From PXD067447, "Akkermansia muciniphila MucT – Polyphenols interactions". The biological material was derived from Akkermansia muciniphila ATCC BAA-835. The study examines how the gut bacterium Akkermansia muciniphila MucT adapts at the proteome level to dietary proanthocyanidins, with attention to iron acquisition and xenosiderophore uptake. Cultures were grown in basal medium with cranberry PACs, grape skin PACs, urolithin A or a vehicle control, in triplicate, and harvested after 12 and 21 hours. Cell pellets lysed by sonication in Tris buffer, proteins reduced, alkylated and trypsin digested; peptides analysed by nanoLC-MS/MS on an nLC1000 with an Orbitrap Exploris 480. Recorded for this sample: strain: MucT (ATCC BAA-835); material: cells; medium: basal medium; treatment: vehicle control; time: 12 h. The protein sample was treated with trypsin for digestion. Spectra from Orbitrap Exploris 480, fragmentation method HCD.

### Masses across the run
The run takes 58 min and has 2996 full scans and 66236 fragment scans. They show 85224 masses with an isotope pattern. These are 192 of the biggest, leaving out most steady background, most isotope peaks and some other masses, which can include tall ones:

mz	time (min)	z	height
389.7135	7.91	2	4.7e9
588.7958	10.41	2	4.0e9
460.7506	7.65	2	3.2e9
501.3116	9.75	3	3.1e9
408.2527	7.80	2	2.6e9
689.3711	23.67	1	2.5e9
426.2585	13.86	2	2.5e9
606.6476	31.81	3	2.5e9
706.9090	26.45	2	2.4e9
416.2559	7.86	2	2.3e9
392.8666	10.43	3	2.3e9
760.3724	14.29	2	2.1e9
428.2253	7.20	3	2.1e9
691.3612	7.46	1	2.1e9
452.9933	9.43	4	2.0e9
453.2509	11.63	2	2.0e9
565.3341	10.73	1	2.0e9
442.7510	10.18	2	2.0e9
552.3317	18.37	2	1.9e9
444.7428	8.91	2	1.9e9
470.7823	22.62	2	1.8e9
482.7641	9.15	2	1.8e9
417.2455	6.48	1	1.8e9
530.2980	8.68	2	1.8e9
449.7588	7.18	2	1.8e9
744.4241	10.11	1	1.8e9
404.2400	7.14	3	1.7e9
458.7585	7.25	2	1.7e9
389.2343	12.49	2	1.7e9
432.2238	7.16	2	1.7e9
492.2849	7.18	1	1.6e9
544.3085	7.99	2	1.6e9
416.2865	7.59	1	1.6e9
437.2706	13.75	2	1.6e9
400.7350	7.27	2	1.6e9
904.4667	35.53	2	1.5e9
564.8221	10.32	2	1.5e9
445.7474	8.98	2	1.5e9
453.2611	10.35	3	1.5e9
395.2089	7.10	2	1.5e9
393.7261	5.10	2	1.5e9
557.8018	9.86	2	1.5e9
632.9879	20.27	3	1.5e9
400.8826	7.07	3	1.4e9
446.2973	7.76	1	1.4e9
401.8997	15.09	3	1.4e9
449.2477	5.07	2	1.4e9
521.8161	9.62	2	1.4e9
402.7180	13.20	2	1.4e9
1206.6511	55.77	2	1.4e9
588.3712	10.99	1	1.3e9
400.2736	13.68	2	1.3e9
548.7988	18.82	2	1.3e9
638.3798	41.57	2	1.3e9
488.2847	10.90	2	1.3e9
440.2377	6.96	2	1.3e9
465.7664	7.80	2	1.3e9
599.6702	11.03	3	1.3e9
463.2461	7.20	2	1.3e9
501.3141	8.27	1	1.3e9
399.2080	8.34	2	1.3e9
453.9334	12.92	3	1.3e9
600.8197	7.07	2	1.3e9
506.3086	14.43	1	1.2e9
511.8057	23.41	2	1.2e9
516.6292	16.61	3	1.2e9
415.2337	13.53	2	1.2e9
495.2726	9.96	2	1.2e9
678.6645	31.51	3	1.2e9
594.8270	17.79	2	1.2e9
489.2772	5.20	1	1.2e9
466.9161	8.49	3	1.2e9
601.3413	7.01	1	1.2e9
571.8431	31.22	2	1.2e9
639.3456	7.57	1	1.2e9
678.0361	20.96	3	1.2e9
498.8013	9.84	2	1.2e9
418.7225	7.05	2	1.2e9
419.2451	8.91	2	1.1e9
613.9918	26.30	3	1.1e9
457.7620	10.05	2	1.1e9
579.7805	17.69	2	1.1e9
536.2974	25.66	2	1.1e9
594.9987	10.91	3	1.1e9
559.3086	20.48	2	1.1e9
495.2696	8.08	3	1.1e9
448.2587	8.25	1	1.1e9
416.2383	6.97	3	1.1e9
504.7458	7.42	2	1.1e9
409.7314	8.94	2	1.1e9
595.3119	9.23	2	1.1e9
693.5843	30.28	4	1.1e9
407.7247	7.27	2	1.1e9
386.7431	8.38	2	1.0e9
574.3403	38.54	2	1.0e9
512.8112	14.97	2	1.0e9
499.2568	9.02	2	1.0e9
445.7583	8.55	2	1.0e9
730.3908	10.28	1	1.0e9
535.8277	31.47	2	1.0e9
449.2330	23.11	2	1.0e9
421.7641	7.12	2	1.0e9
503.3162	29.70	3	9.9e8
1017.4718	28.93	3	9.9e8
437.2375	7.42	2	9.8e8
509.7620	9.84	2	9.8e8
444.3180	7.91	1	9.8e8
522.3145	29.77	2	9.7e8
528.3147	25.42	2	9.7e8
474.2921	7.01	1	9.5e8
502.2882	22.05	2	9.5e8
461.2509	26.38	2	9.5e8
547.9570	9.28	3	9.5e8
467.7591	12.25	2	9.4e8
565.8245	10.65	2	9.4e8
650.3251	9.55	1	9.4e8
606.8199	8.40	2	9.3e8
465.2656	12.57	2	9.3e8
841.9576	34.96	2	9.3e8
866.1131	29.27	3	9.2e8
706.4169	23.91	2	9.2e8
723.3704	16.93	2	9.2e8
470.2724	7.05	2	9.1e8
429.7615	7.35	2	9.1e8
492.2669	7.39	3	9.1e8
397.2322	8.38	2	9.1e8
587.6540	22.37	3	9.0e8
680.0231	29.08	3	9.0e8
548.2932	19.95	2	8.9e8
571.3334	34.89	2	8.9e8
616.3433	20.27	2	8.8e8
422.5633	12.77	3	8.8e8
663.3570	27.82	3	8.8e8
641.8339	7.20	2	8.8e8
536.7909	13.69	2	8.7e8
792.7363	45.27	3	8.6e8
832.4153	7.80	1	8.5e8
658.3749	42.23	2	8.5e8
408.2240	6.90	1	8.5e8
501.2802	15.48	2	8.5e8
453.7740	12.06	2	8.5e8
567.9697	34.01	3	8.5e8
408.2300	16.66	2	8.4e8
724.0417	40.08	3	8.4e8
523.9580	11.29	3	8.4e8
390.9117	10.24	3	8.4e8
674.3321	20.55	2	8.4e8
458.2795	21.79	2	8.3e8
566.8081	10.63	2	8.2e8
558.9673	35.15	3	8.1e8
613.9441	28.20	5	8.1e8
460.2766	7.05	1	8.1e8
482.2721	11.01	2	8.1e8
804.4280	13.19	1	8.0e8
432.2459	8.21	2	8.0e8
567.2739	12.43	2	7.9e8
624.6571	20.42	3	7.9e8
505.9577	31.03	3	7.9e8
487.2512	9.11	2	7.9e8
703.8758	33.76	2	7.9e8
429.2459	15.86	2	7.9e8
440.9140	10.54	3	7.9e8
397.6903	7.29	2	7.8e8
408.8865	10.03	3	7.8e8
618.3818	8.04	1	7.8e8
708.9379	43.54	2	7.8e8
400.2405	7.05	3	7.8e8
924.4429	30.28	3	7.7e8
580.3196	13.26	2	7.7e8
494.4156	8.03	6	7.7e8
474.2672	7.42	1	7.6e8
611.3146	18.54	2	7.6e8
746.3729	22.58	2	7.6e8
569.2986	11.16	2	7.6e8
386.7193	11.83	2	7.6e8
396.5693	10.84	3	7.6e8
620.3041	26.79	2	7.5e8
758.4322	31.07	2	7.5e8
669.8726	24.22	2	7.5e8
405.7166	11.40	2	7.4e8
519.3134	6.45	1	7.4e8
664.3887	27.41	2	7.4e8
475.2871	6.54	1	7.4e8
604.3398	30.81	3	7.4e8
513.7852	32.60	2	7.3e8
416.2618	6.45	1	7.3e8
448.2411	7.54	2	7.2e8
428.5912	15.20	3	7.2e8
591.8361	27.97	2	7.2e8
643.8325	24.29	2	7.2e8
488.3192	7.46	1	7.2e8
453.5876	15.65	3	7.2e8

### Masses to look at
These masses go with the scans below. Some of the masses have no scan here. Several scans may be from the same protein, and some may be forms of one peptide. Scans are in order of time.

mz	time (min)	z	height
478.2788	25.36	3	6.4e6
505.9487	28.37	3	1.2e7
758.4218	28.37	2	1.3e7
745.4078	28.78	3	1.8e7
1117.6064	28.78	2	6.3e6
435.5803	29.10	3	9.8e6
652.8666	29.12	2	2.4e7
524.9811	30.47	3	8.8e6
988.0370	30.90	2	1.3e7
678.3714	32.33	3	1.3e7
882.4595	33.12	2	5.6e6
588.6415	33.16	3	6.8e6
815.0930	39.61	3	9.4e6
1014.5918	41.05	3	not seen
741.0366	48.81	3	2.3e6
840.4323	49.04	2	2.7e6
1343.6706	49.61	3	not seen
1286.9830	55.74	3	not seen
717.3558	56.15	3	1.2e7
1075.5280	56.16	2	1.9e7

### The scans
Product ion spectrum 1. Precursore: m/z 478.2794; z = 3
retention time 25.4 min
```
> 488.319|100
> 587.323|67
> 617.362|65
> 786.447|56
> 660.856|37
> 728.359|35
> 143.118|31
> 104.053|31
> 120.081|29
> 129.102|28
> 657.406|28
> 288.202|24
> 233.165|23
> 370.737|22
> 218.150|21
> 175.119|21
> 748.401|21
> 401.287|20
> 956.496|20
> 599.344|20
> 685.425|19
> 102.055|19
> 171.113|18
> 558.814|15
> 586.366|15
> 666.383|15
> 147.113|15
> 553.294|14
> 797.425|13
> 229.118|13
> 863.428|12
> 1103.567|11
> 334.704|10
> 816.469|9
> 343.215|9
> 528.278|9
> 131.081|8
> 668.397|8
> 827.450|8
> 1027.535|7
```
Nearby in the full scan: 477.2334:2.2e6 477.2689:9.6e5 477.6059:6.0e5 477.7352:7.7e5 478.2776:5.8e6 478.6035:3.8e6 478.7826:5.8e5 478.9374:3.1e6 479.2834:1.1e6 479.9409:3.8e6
Sequence: KKVLTDMESLIR (prob. 99%)
Source protein: NADH-quinone oxidoreductase subunit D (nuoD, B2ULZ0)
Identified fragments: 175.119 [y1]; 288.202 [y2]; 401.287 [y3]; 488.319 [y4]; 617.362 [y5]; 748.401 [y6]; 863.428 [y7]; 129.102 [b2^2]; 685.425 [b6]; 343.215 [b6^2]; 816.469 [b7]; 668.397 [b6-17]; 334.704 [b6-17^2]; 102.055 [imm. E]; 104.053 [imm. M]

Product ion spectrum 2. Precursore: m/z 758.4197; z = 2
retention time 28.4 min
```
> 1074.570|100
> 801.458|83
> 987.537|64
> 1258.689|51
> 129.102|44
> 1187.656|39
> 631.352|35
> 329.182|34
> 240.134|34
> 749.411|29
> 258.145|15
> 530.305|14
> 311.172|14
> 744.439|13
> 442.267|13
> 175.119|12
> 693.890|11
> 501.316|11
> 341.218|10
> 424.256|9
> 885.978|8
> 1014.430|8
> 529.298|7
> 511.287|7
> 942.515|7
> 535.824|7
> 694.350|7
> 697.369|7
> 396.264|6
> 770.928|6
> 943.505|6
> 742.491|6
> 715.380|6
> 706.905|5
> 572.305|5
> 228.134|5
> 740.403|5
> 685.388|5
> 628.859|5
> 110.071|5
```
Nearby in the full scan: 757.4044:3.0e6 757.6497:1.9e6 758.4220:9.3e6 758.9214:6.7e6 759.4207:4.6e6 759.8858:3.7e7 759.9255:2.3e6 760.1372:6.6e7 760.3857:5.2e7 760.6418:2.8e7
Sequence: EKALSWGITGANLR (prob. 99%)
Source protein: NADH-quinone oxidoreductase subunit D (nuoD, B2ULZ0)
Identified fragments: 175.119 [y1]; 530.305 [y5]; 631.352 [y6]; 744.439 [y7]; 801.458 [y8]; 987.537 [y9]; 1074.570 [y10]; 1187.656 [y11]; 1258.689 [y12]; 693.890 [y13^2]; 258.145 [b2]; 329.182 [b3]; 442.267 [b4]; 529.298 [b5]; 715.380 [b6]; 685.388 [y13-17^2]; 240.134 [b2-18]; 311.172 [b3-18]; 424.256 [b4-18]; 511.287 [b5-18]; 697.369 [b6-18]; 749.411 [p-18^2]; 228.134 [int. NL]

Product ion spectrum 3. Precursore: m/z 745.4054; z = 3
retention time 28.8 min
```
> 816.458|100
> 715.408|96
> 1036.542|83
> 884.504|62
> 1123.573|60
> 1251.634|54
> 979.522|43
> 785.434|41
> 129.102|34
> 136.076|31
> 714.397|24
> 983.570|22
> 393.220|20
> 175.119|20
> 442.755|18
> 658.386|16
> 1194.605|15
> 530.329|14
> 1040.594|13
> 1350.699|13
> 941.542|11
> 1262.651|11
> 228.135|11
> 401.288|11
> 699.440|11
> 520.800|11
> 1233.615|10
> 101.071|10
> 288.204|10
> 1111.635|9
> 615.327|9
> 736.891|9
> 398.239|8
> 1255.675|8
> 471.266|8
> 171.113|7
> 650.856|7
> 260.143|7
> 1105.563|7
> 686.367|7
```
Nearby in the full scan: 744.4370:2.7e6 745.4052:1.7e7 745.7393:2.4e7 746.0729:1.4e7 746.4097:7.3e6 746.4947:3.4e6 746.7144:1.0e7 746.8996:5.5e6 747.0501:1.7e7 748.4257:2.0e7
Sequence: MKQVQVAVVGASGYTGQELLR (prob. 99%)
Source protein: N-acetyl-gamma-glutamyl-phosphate reductase (argC, B2UKZ6)
Identified fragments: 175.119 [y1]; 288.204 [y2]; 401.288 [y3]; 530.329 [y4]; 658.386 [y5]; 715.408 [y6]; 816.458 [y7]; 979.522 [y8]; 1036.542 [y9]; 1123.573 [y10]; 1194.605 [y11]; 1251.634 [y12]; 1350.699 [y13]; 260.143 [b2]; 615.327 [b5]; 714.397 [b6]; 785.434 [b7]; 393.220 [b7^2]; 884.504 [b8]; 442.755 [b8^2]; 983.570 [b9]; 1040.594 [b10]; 520.800 [b10^2]; 1111.635 [b11]; 1255.675 [b13]; 1105.563 [y10-18]; 1233.615 [y12-18]; 171.113 [int. VA]; 228.135 [int. QV]; 398.239 [int. VQVA]; 101.071 [imm. Q]; 136.076 [imm. Y]

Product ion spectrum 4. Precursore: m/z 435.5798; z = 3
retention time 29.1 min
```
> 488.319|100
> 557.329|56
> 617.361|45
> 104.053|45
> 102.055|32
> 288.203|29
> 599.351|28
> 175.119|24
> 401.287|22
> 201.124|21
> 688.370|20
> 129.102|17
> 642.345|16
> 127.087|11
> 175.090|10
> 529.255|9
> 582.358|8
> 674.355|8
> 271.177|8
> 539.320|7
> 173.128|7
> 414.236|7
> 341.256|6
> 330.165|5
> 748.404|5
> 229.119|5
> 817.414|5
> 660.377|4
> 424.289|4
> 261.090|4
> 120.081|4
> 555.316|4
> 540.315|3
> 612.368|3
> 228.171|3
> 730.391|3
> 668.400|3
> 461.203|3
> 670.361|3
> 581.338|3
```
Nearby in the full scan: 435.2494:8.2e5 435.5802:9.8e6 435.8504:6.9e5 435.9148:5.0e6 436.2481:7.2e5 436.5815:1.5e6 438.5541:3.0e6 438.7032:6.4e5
Against scan 1, this peptide measures about 128.10 Da lighter. Recurring here: that scan's y1, y2, y3, y4, y5 and y6. Moved by the same mass: that scan's b6 to 557.329 (b5 here), b7 to 688.370 (b6 here).
Sequence: KVLTDMESLIR (prob. 99%)
Source protein: NADH-quinone oxidoreductase subunit D (nuoD, B2ULZ0)
Identified fragments: 175.119 [y1]; 288.203 [y2]; 401.287 [y3]; 488.319 [y4]; 617.361 [y5]; 748.404 [y6]; 228.171 [b2]; 341.256 [b3]; 557.329 [b5]; 688.370 [b6]; 817.414 [b7]; 271.177 [y2-17]; 599.351 [y5-18]; 730.391 [y6-18]; 424.289 [b4-18]; 539.320 [b5-18]; 670.361 [b6-18]; 660.377 [a6]; 173.128 [int. SL-28]; 201.124 [int. SL]; 261.090 [int. ME]; 330.165 [int. LTD]; 102.055 [imm. E]; 104.053 [imm. M]

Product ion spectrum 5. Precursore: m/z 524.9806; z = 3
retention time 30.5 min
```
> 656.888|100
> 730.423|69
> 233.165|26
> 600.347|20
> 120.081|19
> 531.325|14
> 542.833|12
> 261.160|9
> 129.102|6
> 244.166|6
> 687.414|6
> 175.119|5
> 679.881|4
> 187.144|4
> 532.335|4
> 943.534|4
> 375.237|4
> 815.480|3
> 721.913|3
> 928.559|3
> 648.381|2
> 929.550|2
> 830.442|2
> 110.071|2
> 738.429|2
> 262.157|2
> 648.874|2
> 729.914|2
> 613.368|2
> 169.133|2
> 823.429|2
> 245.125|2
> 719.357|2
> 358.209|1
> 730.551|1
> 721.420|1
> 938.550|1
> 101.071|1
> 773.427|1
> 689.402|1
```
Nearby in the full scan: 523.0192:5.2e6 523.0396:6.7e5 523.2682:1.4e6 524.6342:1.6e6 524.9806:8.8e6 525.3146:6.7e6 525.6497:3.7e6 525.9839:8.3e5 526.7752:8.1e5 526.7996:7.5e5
Sequence: IFIDRLQGVGVISR (prob. 99%)
Source protein: NADH-quinone oxidoreductase subunit D (nuoD, B2ULZ0)
Identified fragments: 175.119 [y1]; 375.237 [y3]; 531.325 [y5]; 687.414 [y7]; 815.480 [y8]; 928.559 [y9]; 542.833 [y10^2]; 600.347 [y11^2]; 656.888 [y12^2]; 730.423 [y13^2]; 261.160 [b2]; 943.534 [b8]; 245.125 [y2-17]; 358.209 [y3-17]; 613.368 [y6-17]; 648.381 [y12-17^2]; 721.420 [y13-18^2]; 721.913 [y13-17^2]; 233.165 [a2]; 101.071 [imm. Q]; 120.081 [imm. F]

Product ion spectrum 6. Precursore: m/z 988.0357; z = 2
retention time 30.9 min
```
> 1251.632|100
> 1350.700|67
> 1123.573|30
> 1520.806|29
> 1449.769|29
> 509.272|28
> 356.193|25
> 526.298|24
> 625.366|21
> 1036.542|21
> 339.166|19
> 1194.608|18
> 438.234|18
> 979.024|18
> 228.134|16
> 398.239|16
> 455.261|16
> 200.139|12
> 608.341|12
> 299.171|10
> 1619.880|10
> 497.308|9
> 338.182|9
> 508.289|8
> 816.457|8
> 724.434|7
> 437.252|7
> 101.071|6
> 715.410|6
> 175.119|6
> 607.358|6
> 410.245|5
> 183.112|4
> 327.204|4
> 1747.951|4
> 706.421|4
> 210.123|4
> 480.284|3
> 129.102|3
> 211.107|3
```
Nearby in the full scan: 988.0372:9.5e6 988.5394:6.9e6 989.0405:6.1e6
Against scan 3, the neutral mass is about 259.14 Da lighter. Recurring here: scan 3's y1, y6, y7, y9, y10, y11, y12 and y13. Shifted by that mass: scan 3's b5 to 356.193 (b3 here), b6 to 455.261 (b4 here), b7 to 526.298 (b5 here), b8 to 625.366 (b6 here), b9 to 724.434 (b7 here).
Sequence: QVQVAVVGASGYTGQELLR (prob. 99%)
Source protein: N-acetyl-gamma-glutamyl-phosphate reductase (argC, B2UKZ6)
Identified fragments: 175.119 [y1]; 715.410 [y6]; 816.457 [y7]; 1036.542 [y9]; 1123.573 [y10]; 1194.608 [y11]; 1251.632 [y12]; 1350.700 [y13]; 1449.769 [y14]; 1520.806 [y15]; 1619.880 [y16]; 228.134 [b2]; 356.193 [b3]; 455.261 [b4]; 526.298 [b5]; 625.366 [b6]; 724.434 [b7]; 210.123 [b2-18]; 211.107 [b2-17]; 338.182 [b3-18]; 339.166 [b3-17]; 437.252 [b4-18]; 438.234 [b4-17]; 508.289 [b5-18]; 509.272 [b5-17]; 607.358 [b6-18]; 608.341 [b6-17]; 706.421 [b7-18]; 101.071 [a1]; 200.139 [a2]; 979.024 [p-18^2]; 299.171 [int. QVA]; 327.204 [int. VQV]; 398.239 [int. VQVA]

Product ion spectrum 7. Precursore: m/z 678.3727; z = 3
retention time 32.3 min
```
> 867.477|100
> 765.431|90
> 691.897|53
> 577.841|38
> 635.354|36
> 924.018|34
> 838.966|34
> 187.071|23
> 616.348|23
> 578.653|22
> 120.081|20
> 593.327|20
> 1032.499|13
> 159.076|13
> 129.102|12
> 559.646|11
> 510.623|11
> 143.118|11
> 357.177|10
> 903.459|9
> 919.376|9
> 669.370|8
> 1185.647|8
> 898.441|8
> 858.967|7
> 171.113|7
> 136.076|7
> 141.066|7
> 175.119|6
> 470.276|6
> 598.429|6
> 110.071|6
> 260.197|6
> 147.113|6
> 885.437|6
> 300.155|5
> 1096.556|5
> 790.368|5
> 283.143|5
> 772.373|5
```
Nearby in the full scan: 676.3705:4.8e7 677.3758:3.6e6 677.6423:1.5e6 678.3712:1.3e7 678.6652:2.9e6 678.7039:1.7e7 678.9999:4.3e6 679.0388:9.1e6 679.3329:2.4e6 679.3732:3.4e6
Sequence: GELGFFLDSKGGGLPNRLR (prob. 99%)
Source protein: NADH-quinone oxidoreductase subunit D (nuoD, B2ULZ0)
Identified fragments: 175.119 [y1]; 470.276 [y9^2]; 577.841 [y11^2]; 635.354 [y12^2]; 691.897 [y13^2]; 765.431 [y14^2]; 838.966 [y15^2]; 867.477 [y16^2]; 578.653 [y16^3]; 924.018 [y17^2]; 616.348 [y17^3]; 187.071 [b2]; 300.155 [b3]; 357.177 [b4]; 858.967 [y16-17^2]; 159.076 [a2]; 143.118 [int. LG-28]; 171.113 [int. LG]; 120.081 [imm. F]

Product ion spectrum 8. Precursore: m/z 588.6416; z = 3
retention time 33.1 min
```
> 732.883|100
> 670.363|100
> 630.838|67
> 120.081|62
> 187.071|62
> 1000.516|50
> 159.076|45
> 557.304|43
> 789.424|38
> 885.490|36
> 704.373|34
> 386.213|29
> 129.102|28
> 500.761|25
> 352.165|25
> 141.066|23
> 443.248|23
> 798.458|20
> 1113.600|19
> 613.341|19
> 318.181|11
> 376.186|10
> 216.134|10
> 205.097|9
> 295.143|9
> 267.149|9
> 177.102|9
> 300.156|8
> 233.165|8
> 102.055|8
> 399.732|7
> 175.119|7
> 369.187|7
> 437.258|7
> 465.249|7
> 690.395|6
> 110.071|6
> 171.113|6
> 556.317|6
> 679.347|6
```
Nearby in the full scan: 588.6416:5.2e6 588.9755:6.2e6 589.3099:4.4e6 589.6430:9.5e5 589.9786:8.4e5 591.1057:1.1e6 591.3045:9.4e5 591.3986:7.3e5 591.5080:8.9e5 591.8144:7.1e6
Relative to scan 7, the neutral mass is about 269.19 Da lighter. Recurring here: scan 7's b2, b3 and y1. Shifted by that mass, divided by the ion's charge: that scan's y11^2 to 443.248 (y9^2 here), y12^2 to 500.761 (y10^2 here), y13^2 to 557.304 (y11^2 here), y14^2 to 630.838 (y12^2 here), y15^2 to 704.373 (y13^2 here).
Sequence: GELGFFLDSKGGGLPNR (prob. 99%)
Source protein: NADH-quinone oxidoreductase subunit D (nuoD, B2ULZ0)
Identified fragments: 175.119 [y1]; 386.213 [y3]; 556.317 [y5]; 613.341 [y6]; 670.363 [y7]; 798.458 [y8]; 399.732 [y8^2]; 885.490 [y9]; 443.248 [y9^2]; 1000.516 [y10]; 500.761 [y10^2]; 1113.600 [y11]; 557.304 [y11^2]; 630.838 [y12^2]; 704.373 [y13^2]; 732.883 [y14^2]; 789.424 [y15^2]; 187.071 [b2]; 300.156 [b3]; 369.187 [y3-17]; 159.076 [a2]; 171.113 [int. LG]; 177.102 [int. GF-28]; 205.097 [int. GF]; 216.134 [int. SK]; 267.149 [int. FF-28]; 295.143 [int. FF]; 318.181 [int. LGF]; 352.165 [int. GFF]; 376.186 [int. FLD]; 465.249 [int. LGFF]; 102.055 [imm. E]; 120.081 [imm. F]

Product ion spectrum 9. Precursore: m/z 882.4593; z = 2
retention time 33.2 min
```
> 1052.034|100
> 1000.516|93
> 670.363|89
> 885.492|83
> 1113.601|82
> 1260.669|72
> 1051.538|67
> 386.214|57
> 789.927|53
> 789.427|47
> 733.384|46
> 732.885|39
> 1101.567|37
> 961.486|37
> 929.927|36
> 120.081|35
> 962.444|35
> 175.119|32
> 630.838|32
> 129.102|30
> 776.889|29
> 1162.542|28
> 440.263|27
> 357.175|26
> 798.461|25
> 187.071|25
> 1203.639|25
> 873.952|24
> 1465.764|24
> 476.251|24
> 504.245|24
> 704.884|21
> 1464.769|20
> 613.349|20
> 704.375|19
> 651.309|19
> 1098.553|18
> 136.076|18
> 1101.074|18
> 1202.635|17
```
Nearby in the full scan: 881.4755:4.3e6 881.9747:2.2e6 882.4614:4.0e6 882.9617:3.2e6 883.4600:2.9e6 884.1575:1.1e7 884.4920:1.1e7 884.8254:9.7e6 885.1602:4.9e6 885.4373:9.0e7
Same neutral mass as scan 8, in a different charge state and at about the same time. Shared peaks include that scan's y8, y9, y10, y11, y12^2, y13^2, y14^2 and y15^2.
Sequence: GELGFFLDSKGGGLPNR (prob. 99%)
Source protein: NADH-quinone oxidoreductase subunit D (nuoD, B2ULZ0)
Identified fragments: 175.119 [y1]; 386.214 [y3]; 613.349 [y6]; 670.363 [y7]; 798.461 [y8]; 885.492 [y9]; 1000.516 [y10]; 1113.601 [y11]; 1260.669 [y12]; 630.838 [y12^2]; 704.375 [y13^2]; 1464.769 [y14]; 732.885 [y14^2]; 789.427 [y15^2]; 187.071 [b2]; 357.175 [b4]; 504.245 [b5]; 651.309 [b6]; 476.251 [a5]; 873.952 [p-17^2]; 120.081 [imm. F]; 733.384 [y14^2 isotope]; 789.927 [y15^2 isotope]; 1465.764 [y14 isotope]

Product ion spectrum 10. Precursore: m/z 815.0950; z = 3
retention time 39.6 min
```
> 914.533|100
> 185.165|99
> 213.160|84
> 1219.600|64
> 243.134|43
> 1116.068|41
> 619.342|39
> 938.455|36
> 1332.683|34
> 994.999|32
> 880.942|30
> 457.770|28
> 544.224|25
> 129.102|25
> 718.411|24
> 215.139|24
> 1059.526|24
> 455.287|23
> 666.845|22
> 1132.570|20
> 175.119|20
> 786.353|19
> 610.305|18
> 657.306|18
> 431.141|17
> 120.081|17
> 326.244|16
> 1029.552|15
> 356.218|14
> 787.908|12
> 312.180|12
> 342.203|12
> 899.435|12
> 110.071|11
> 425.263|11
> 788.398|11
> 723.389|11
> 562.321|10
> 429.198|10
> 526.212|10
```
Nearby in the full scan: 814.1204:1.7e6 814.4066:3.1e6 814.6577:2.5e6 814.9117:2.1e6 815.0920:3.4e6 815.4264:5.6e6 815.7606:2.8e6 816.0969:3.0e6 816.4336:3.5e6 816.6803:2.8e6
Sequence: LVLELDGEEIISCDPVVGHLHR (prob. 99%)
Source protein: NADH-quinone oxidoreductase subunit D (nuoD, B2ULZ0)
Identified fragments: 175.119 [y1]; 312.180 [y2]; 425.263 [y3]; 562.321 [y4]; 619.342 [y5]; 718.411 [y6]; 914.533 [y8]; 457.770 [y8^2]; 1029.552 [y9]; 1132.570 [y10]; 1219.600 [y11]; 610.305 [y11^2]; 1332.683 [y12]; 666.845 [y12^2]; 723.389 [y13^2]; 787.908 [y14^2]; 880.942 [y16^2]; 938.455 [y17^2]; 994.999 [y18^2]; 1059.526 [y19^2]; 1116.068 [y20^2]; 213.160 [b2]; 326.244 [b3]; 455.287 [b4]; 185.165 [a2]; 215.139 [int. LE-28]; 243.134 [int. LE]; 342.203 [int. VLE]; 356.218 [int. LEL]; 429.198 [int. GEEI]; 431.141 [int. DGEE]; 110.071 [imm. H]

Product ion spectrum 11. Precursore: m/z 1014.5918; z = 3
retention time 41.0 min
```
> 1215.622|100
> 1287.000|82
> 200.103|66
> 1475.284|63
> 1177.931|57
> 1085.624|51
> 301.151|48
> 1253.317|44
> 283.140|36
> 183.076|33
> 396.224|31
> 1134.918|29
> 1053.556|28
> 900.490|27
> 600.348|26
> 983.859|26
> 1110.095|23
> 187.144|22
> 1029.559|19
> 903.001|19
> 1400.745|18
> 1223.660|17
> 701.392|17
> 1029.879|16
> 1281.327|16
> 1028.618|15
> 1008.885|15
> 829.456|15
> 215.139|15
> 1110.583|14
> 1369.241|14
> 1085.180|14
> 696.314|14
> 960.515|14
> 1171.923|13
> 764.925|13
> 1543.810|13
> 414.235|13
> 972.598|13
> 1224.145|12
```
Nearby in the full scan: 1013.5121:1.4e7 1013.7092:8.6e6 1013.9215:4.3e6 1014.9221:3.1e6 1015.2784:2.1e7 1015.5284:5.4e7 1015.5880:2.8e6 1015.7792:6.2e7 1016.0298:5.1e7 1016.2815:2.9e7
Sequence: TLDETEALLLKNKIFIDRLQGVGVISR (prob. 60%)
Source protein: NADH-quinone oxidoreductase subunit D (nuoD, B2ULZ0), if the peptide is right
Identified fragments: 600.348 [y11^2]; 1028.618 [y18^2]; 1085.180 [y19^2]; 215.139 [b2]; 187.144 [a2]
Probable co-eluting peptide: AQTIIENCVHPDYKNILWDYLKLSDGKAQTPQSIR, 4+, precursor 1015.28. Ions: 200.103 [b2]; 301.151 [b3]; 414.235 [b4]; 701.392 [y6]; 829.456 [y7]; 900.490 [y8]; 1400.745 [y13]

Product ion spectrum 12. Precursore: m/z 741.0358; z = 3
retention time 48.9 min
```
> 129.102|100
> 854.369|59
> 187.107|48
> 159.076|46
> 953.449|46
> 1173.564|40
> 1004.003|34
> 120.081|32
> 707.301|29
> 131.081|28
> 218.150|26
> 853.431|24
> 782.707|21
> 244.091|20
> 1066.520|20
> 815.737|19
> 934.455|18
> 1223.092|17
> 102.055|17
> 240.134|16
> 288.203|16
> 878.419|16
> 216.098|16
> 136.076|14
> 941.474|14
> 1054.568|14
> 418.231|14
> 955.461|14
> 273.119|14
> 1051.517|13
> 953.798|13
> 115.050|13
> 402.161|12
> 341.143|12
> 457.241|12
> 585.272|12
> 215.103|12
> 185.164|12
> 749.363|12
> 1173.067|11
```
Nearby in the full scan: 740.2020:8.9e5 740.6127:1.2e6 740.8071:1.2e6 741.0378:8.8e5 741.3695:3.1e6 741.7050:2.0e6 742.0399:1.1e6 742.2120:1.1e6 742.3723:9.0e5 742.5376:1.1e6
Sequence: DVPNEMLKEVLVFC[Propionamide]DEAAK (prob. 40%)
Source protein: NADH-quinone oxidoreductase subunit D (nuoD, B2ULZ0), if the peptide is right
Identified fragments: 218.150 [y2]; 418.231 [y4]; 707.301 [y6]; 854.369 [y7]; 953.449 [y8]; 1066.520 [y9]; 955.461 [y16^2]; 1004.003 [y17^2]; 215.103 [b2]; 129.102 [y1-18]; 187.107 [a2]; 341.143 [int. PNE]; 585.272 [int. PNEML]; 102.055 [imm. E]; 120.081 [imm. F]

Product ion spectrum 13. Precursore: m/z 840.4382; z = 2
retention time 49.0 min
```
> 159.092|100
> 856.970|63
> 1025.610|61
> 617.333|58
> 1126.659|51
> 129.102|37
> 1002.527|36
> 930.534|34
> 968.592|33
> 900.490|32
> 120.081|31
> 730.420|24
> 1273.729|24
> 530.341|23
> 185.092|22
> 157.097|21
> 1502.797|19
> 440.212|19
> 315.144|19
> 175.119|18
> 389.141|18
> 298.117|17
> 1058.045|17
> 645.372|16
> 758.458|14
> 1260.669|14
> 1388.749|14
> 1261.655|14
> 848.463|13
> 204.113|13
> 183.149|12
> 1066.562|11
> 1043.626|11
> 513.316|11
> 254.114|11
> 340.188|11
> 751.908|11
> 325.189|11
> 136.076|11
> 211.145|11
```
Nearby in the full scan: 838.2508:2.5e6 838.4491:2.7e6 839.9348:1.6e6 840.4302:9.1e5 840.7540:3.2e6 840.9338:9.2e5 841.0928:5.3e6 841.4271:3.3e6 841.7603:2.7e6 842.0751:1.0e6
Sequence: SPSFCNLSILPELMK with an M+1 precursor (prob. 90%)
Source protein: NADH-quinone oxidoreductase subunit D (nuoD, B2ULZ0)
Identified fragments: 617.333 [y5]; 730.420 [y6]; 930.534 [y8]; 1043.626 [y9]; 1260.669 [y11]; 185.092 [b2]; 129.102 [y1-18]; 1025.610 [y9-18]; 254.114 [b3-18]; 157.097 [a2]; 340.188 [int. LPE]; 120.081 [imm. F]

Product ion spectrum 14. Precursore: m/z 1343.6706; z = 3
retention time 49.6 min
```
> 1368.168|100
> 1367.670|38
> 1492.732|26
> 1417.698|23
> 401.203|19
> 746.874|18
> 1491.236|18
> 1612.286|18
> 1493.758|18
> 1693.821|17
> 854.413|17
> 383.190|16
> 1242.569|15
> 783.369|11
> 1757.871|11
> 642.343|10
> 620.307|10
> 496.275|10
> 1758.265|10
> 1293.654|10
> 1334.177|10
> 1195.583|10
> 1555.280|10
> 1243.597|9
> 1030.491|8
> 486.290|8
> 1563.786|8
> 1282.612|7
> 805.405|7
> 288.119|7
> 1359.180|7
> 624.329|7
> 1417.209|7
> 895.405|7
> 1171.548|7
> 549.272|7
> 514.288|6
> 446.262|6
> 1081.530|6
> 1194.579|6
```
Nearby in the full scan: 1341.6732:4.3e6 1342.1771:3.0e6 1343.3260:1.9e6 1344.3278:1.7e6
Sequence: IGETIQYNQFVPYTDRFDYLAPLSNNIAYACAVEK with an M+2 precursor (prob. 90%)
Source protein: NADH-quinone oxidoreductase subunit D (nuoD, B2ULZ0)
Identified fragments: 446.262 [y4]; 549.272 [y5]; 620.307 [y6]; 783.369 [y7]; 854.413 [y8]; 1081.530 [y10]; 1195.583 [y11]; 1282.612 [y12]; 1492.732 [y14]; 746.874 [y14^2]; 1563.786 [y15]; 1367.670 [y24^2]; 1417.209 [y25^2]; 401.203 [b4]; 514.288 [b5]; 642.343 [b6]; 805.405 [b7]; 1194.579 [b10]; 1293.654 [b11]; 383.190 [b4-18]; 496.275 [b5-18]; 624.329 [b6-18]; 1030.491 [b9-17]; 486.290 [a5]; 288.119 [int. GET]; 1368.168 [y24^2 isotope]

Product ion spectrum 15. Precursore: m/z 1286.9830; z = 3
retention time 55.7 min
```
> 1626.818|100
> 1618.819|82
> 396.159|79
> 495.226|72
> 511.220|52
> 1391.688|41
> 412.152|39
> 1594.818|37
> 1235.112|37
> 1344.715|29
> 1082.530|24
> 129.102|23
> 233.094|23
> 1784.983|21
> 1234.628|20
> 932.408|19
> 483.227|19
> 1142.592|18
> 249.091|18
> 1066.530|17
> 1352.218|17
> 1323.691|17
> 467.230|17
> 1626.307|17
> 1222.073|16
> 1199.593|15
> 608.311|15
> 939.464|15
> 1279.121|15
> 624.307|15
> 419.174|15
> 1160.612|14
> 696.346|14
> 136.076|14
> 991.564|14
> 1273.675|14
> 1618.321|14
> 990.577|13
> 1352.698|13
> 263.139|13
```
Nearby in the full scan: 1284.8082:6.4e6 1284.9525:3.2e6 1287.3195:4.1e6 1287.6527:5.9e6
Sequence: KVLTDMESLIRQFMTTTMGVNAPAGQVYFAAENPK (prob. 60%)
Source protein: NADH-quinone oxidoreductase subunit D (nuoD, B2ULZ0), if the peptide is right
Identified fragments: 939.464 [y8]; 1391.688 [y13]; 696.346 [y13^2]; 1234.628 [b22^2]; 129.102 [y1-18]; 136.076 [imm. Y]

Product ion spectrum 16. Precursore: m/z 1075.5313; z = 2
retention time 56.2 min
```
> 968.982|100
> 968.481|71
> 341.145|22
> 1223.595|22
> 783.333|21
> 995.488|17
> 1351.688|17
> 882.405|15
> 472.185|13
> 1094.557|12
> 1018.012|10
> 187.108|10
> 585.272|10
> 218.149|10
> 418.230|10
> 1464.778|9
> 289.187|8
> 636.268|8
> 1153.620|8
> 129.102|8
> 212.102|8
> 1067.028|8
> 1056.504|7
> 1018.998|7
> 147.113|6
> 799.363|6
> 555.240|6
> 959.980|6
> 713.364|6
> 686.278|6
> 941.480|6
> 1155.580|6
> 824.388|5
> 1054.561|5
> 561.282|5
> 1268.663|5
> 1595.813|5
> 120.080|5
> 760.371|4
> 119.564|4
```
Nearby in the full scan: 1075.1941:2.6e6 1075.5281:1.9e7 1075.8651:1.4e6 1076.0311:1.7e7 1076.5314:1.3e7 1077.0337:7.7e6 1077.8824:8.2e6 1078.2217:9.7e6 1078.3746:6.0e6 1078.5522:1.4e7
Sequence: DVPNEMLKEVLVFCDEAAK (prob. 99%)
Source protein: NADH-quinone oxidoreductase subunit D (nuoD, B2ULZ0)
Identified fragments: 147.113 [y1]; 218.149 [y2]; 289.187 [y3]; 418.230 [y4]; 636.268 [y6]; 783.333 [y7]; 882.405 [y8]; 995.488 [y9]; 1094.557 [y10]; 1223.595 [y11]; 1351.688 [y12]; 1464.778 [y13]; 1595.813 [y14]; 968.481 [y17^2]; 1018.012 [y18^2]; 555.240 [b5]; 686.278 [b6]; 799.363 [b7]; 1056.504 [b9]; 1155.580 [b10]; 1268.663 [b11]; 129.102 [y1-18]; 187.108 [a2]; 1067.028 [p-17^2]; 212.102 [int. PN]; 341.145 [int. PNE]; 472.185 [int. PNEM]; 585.272 [int. PNEML]; 713.364 [int. PNEMLK]; 120.080 [imm. F]; 968.982 [y17^2 isotope]

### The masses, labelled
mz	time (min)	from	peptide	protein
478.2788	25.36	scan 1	KKVLTDMESLIR	nuoD
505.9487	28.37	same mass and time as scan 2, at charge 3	EKALSWGITGANLR	nuoD
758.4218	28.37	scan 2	EKALSWGITGANLR	nuoD
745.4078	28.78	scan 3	MKQVQVAVVGASGYTGQELLR	argC
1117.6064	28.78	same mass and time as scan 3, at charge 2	MKQVQVAVVGASGYTGQELLR	argC
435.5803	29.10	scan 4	KVLTDMESLIR	nuoD
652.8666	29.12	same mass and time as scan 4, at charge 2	KVLTDMESLIR	nuoD
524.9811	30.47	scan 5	IFIDRLQGVGVISR	nuoD
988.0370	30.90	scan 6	QVQVAVVGASGYTGQELLR	argC
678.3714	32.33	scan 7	GELGFFLDSKGGGLPNRLR	nuoD
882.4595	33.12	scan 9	GELGFFLDSKGGGLPNR	nuoD
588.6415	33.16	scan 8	GELGFFLDSKGGGLPNR	nuoD
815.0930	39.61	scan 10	LVLELDGEEIISCDPVVGHLHR	nuoD
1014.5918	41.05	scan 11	TLDETEALLLKNKIFIDRLQGVGVISR (uncertain)	nuoD, if the peptide is right
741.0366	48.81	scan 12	DVPNEMLKEVLVFC[Propionamide]DEAAK (only a guess)	nuoD, if the peptide is right
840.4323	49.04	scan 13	SPSFCNLSILPELMK with an M+1 precursor	nuoD
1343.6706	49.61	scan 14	IGETIQYNQFVPYTDRFDYLAPLSNNIAYACAVEK with an M+2 precursor	nuoD
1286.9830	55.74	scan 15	KVLTDMESLIRQFMTTTMGVNAPAGQVYFAAENPK (uncertain)	nuoD, if the peptide is right
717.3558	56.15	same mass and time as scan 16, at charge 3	DVPNEMLKEVLVFCDEAAK	nuoD
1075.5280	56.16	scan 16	DVPNEMLKEVLVFCDEAAK	nuoD

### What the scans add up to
- Scans 1, 2, 4, 5, 7, 8, 9, 10, 13, 14 and 16: 10 peptides of NADH-quinone oxidoreductase subunit D (nuoD, B2ULZ0). These scans cover residues 48-69, 74-108, 186-204, 218-245, 320-331, 356-374 and 377-391 of its 414 residues. Scans 11, 12 and 15 may belong here too.
- Scans 3 and 6: 2 peptides of N-acetyl-gamma-glutamyl-phosphate reductase (argC, B2UKZ6). These scans cover residues 1-21 of its 347 residues.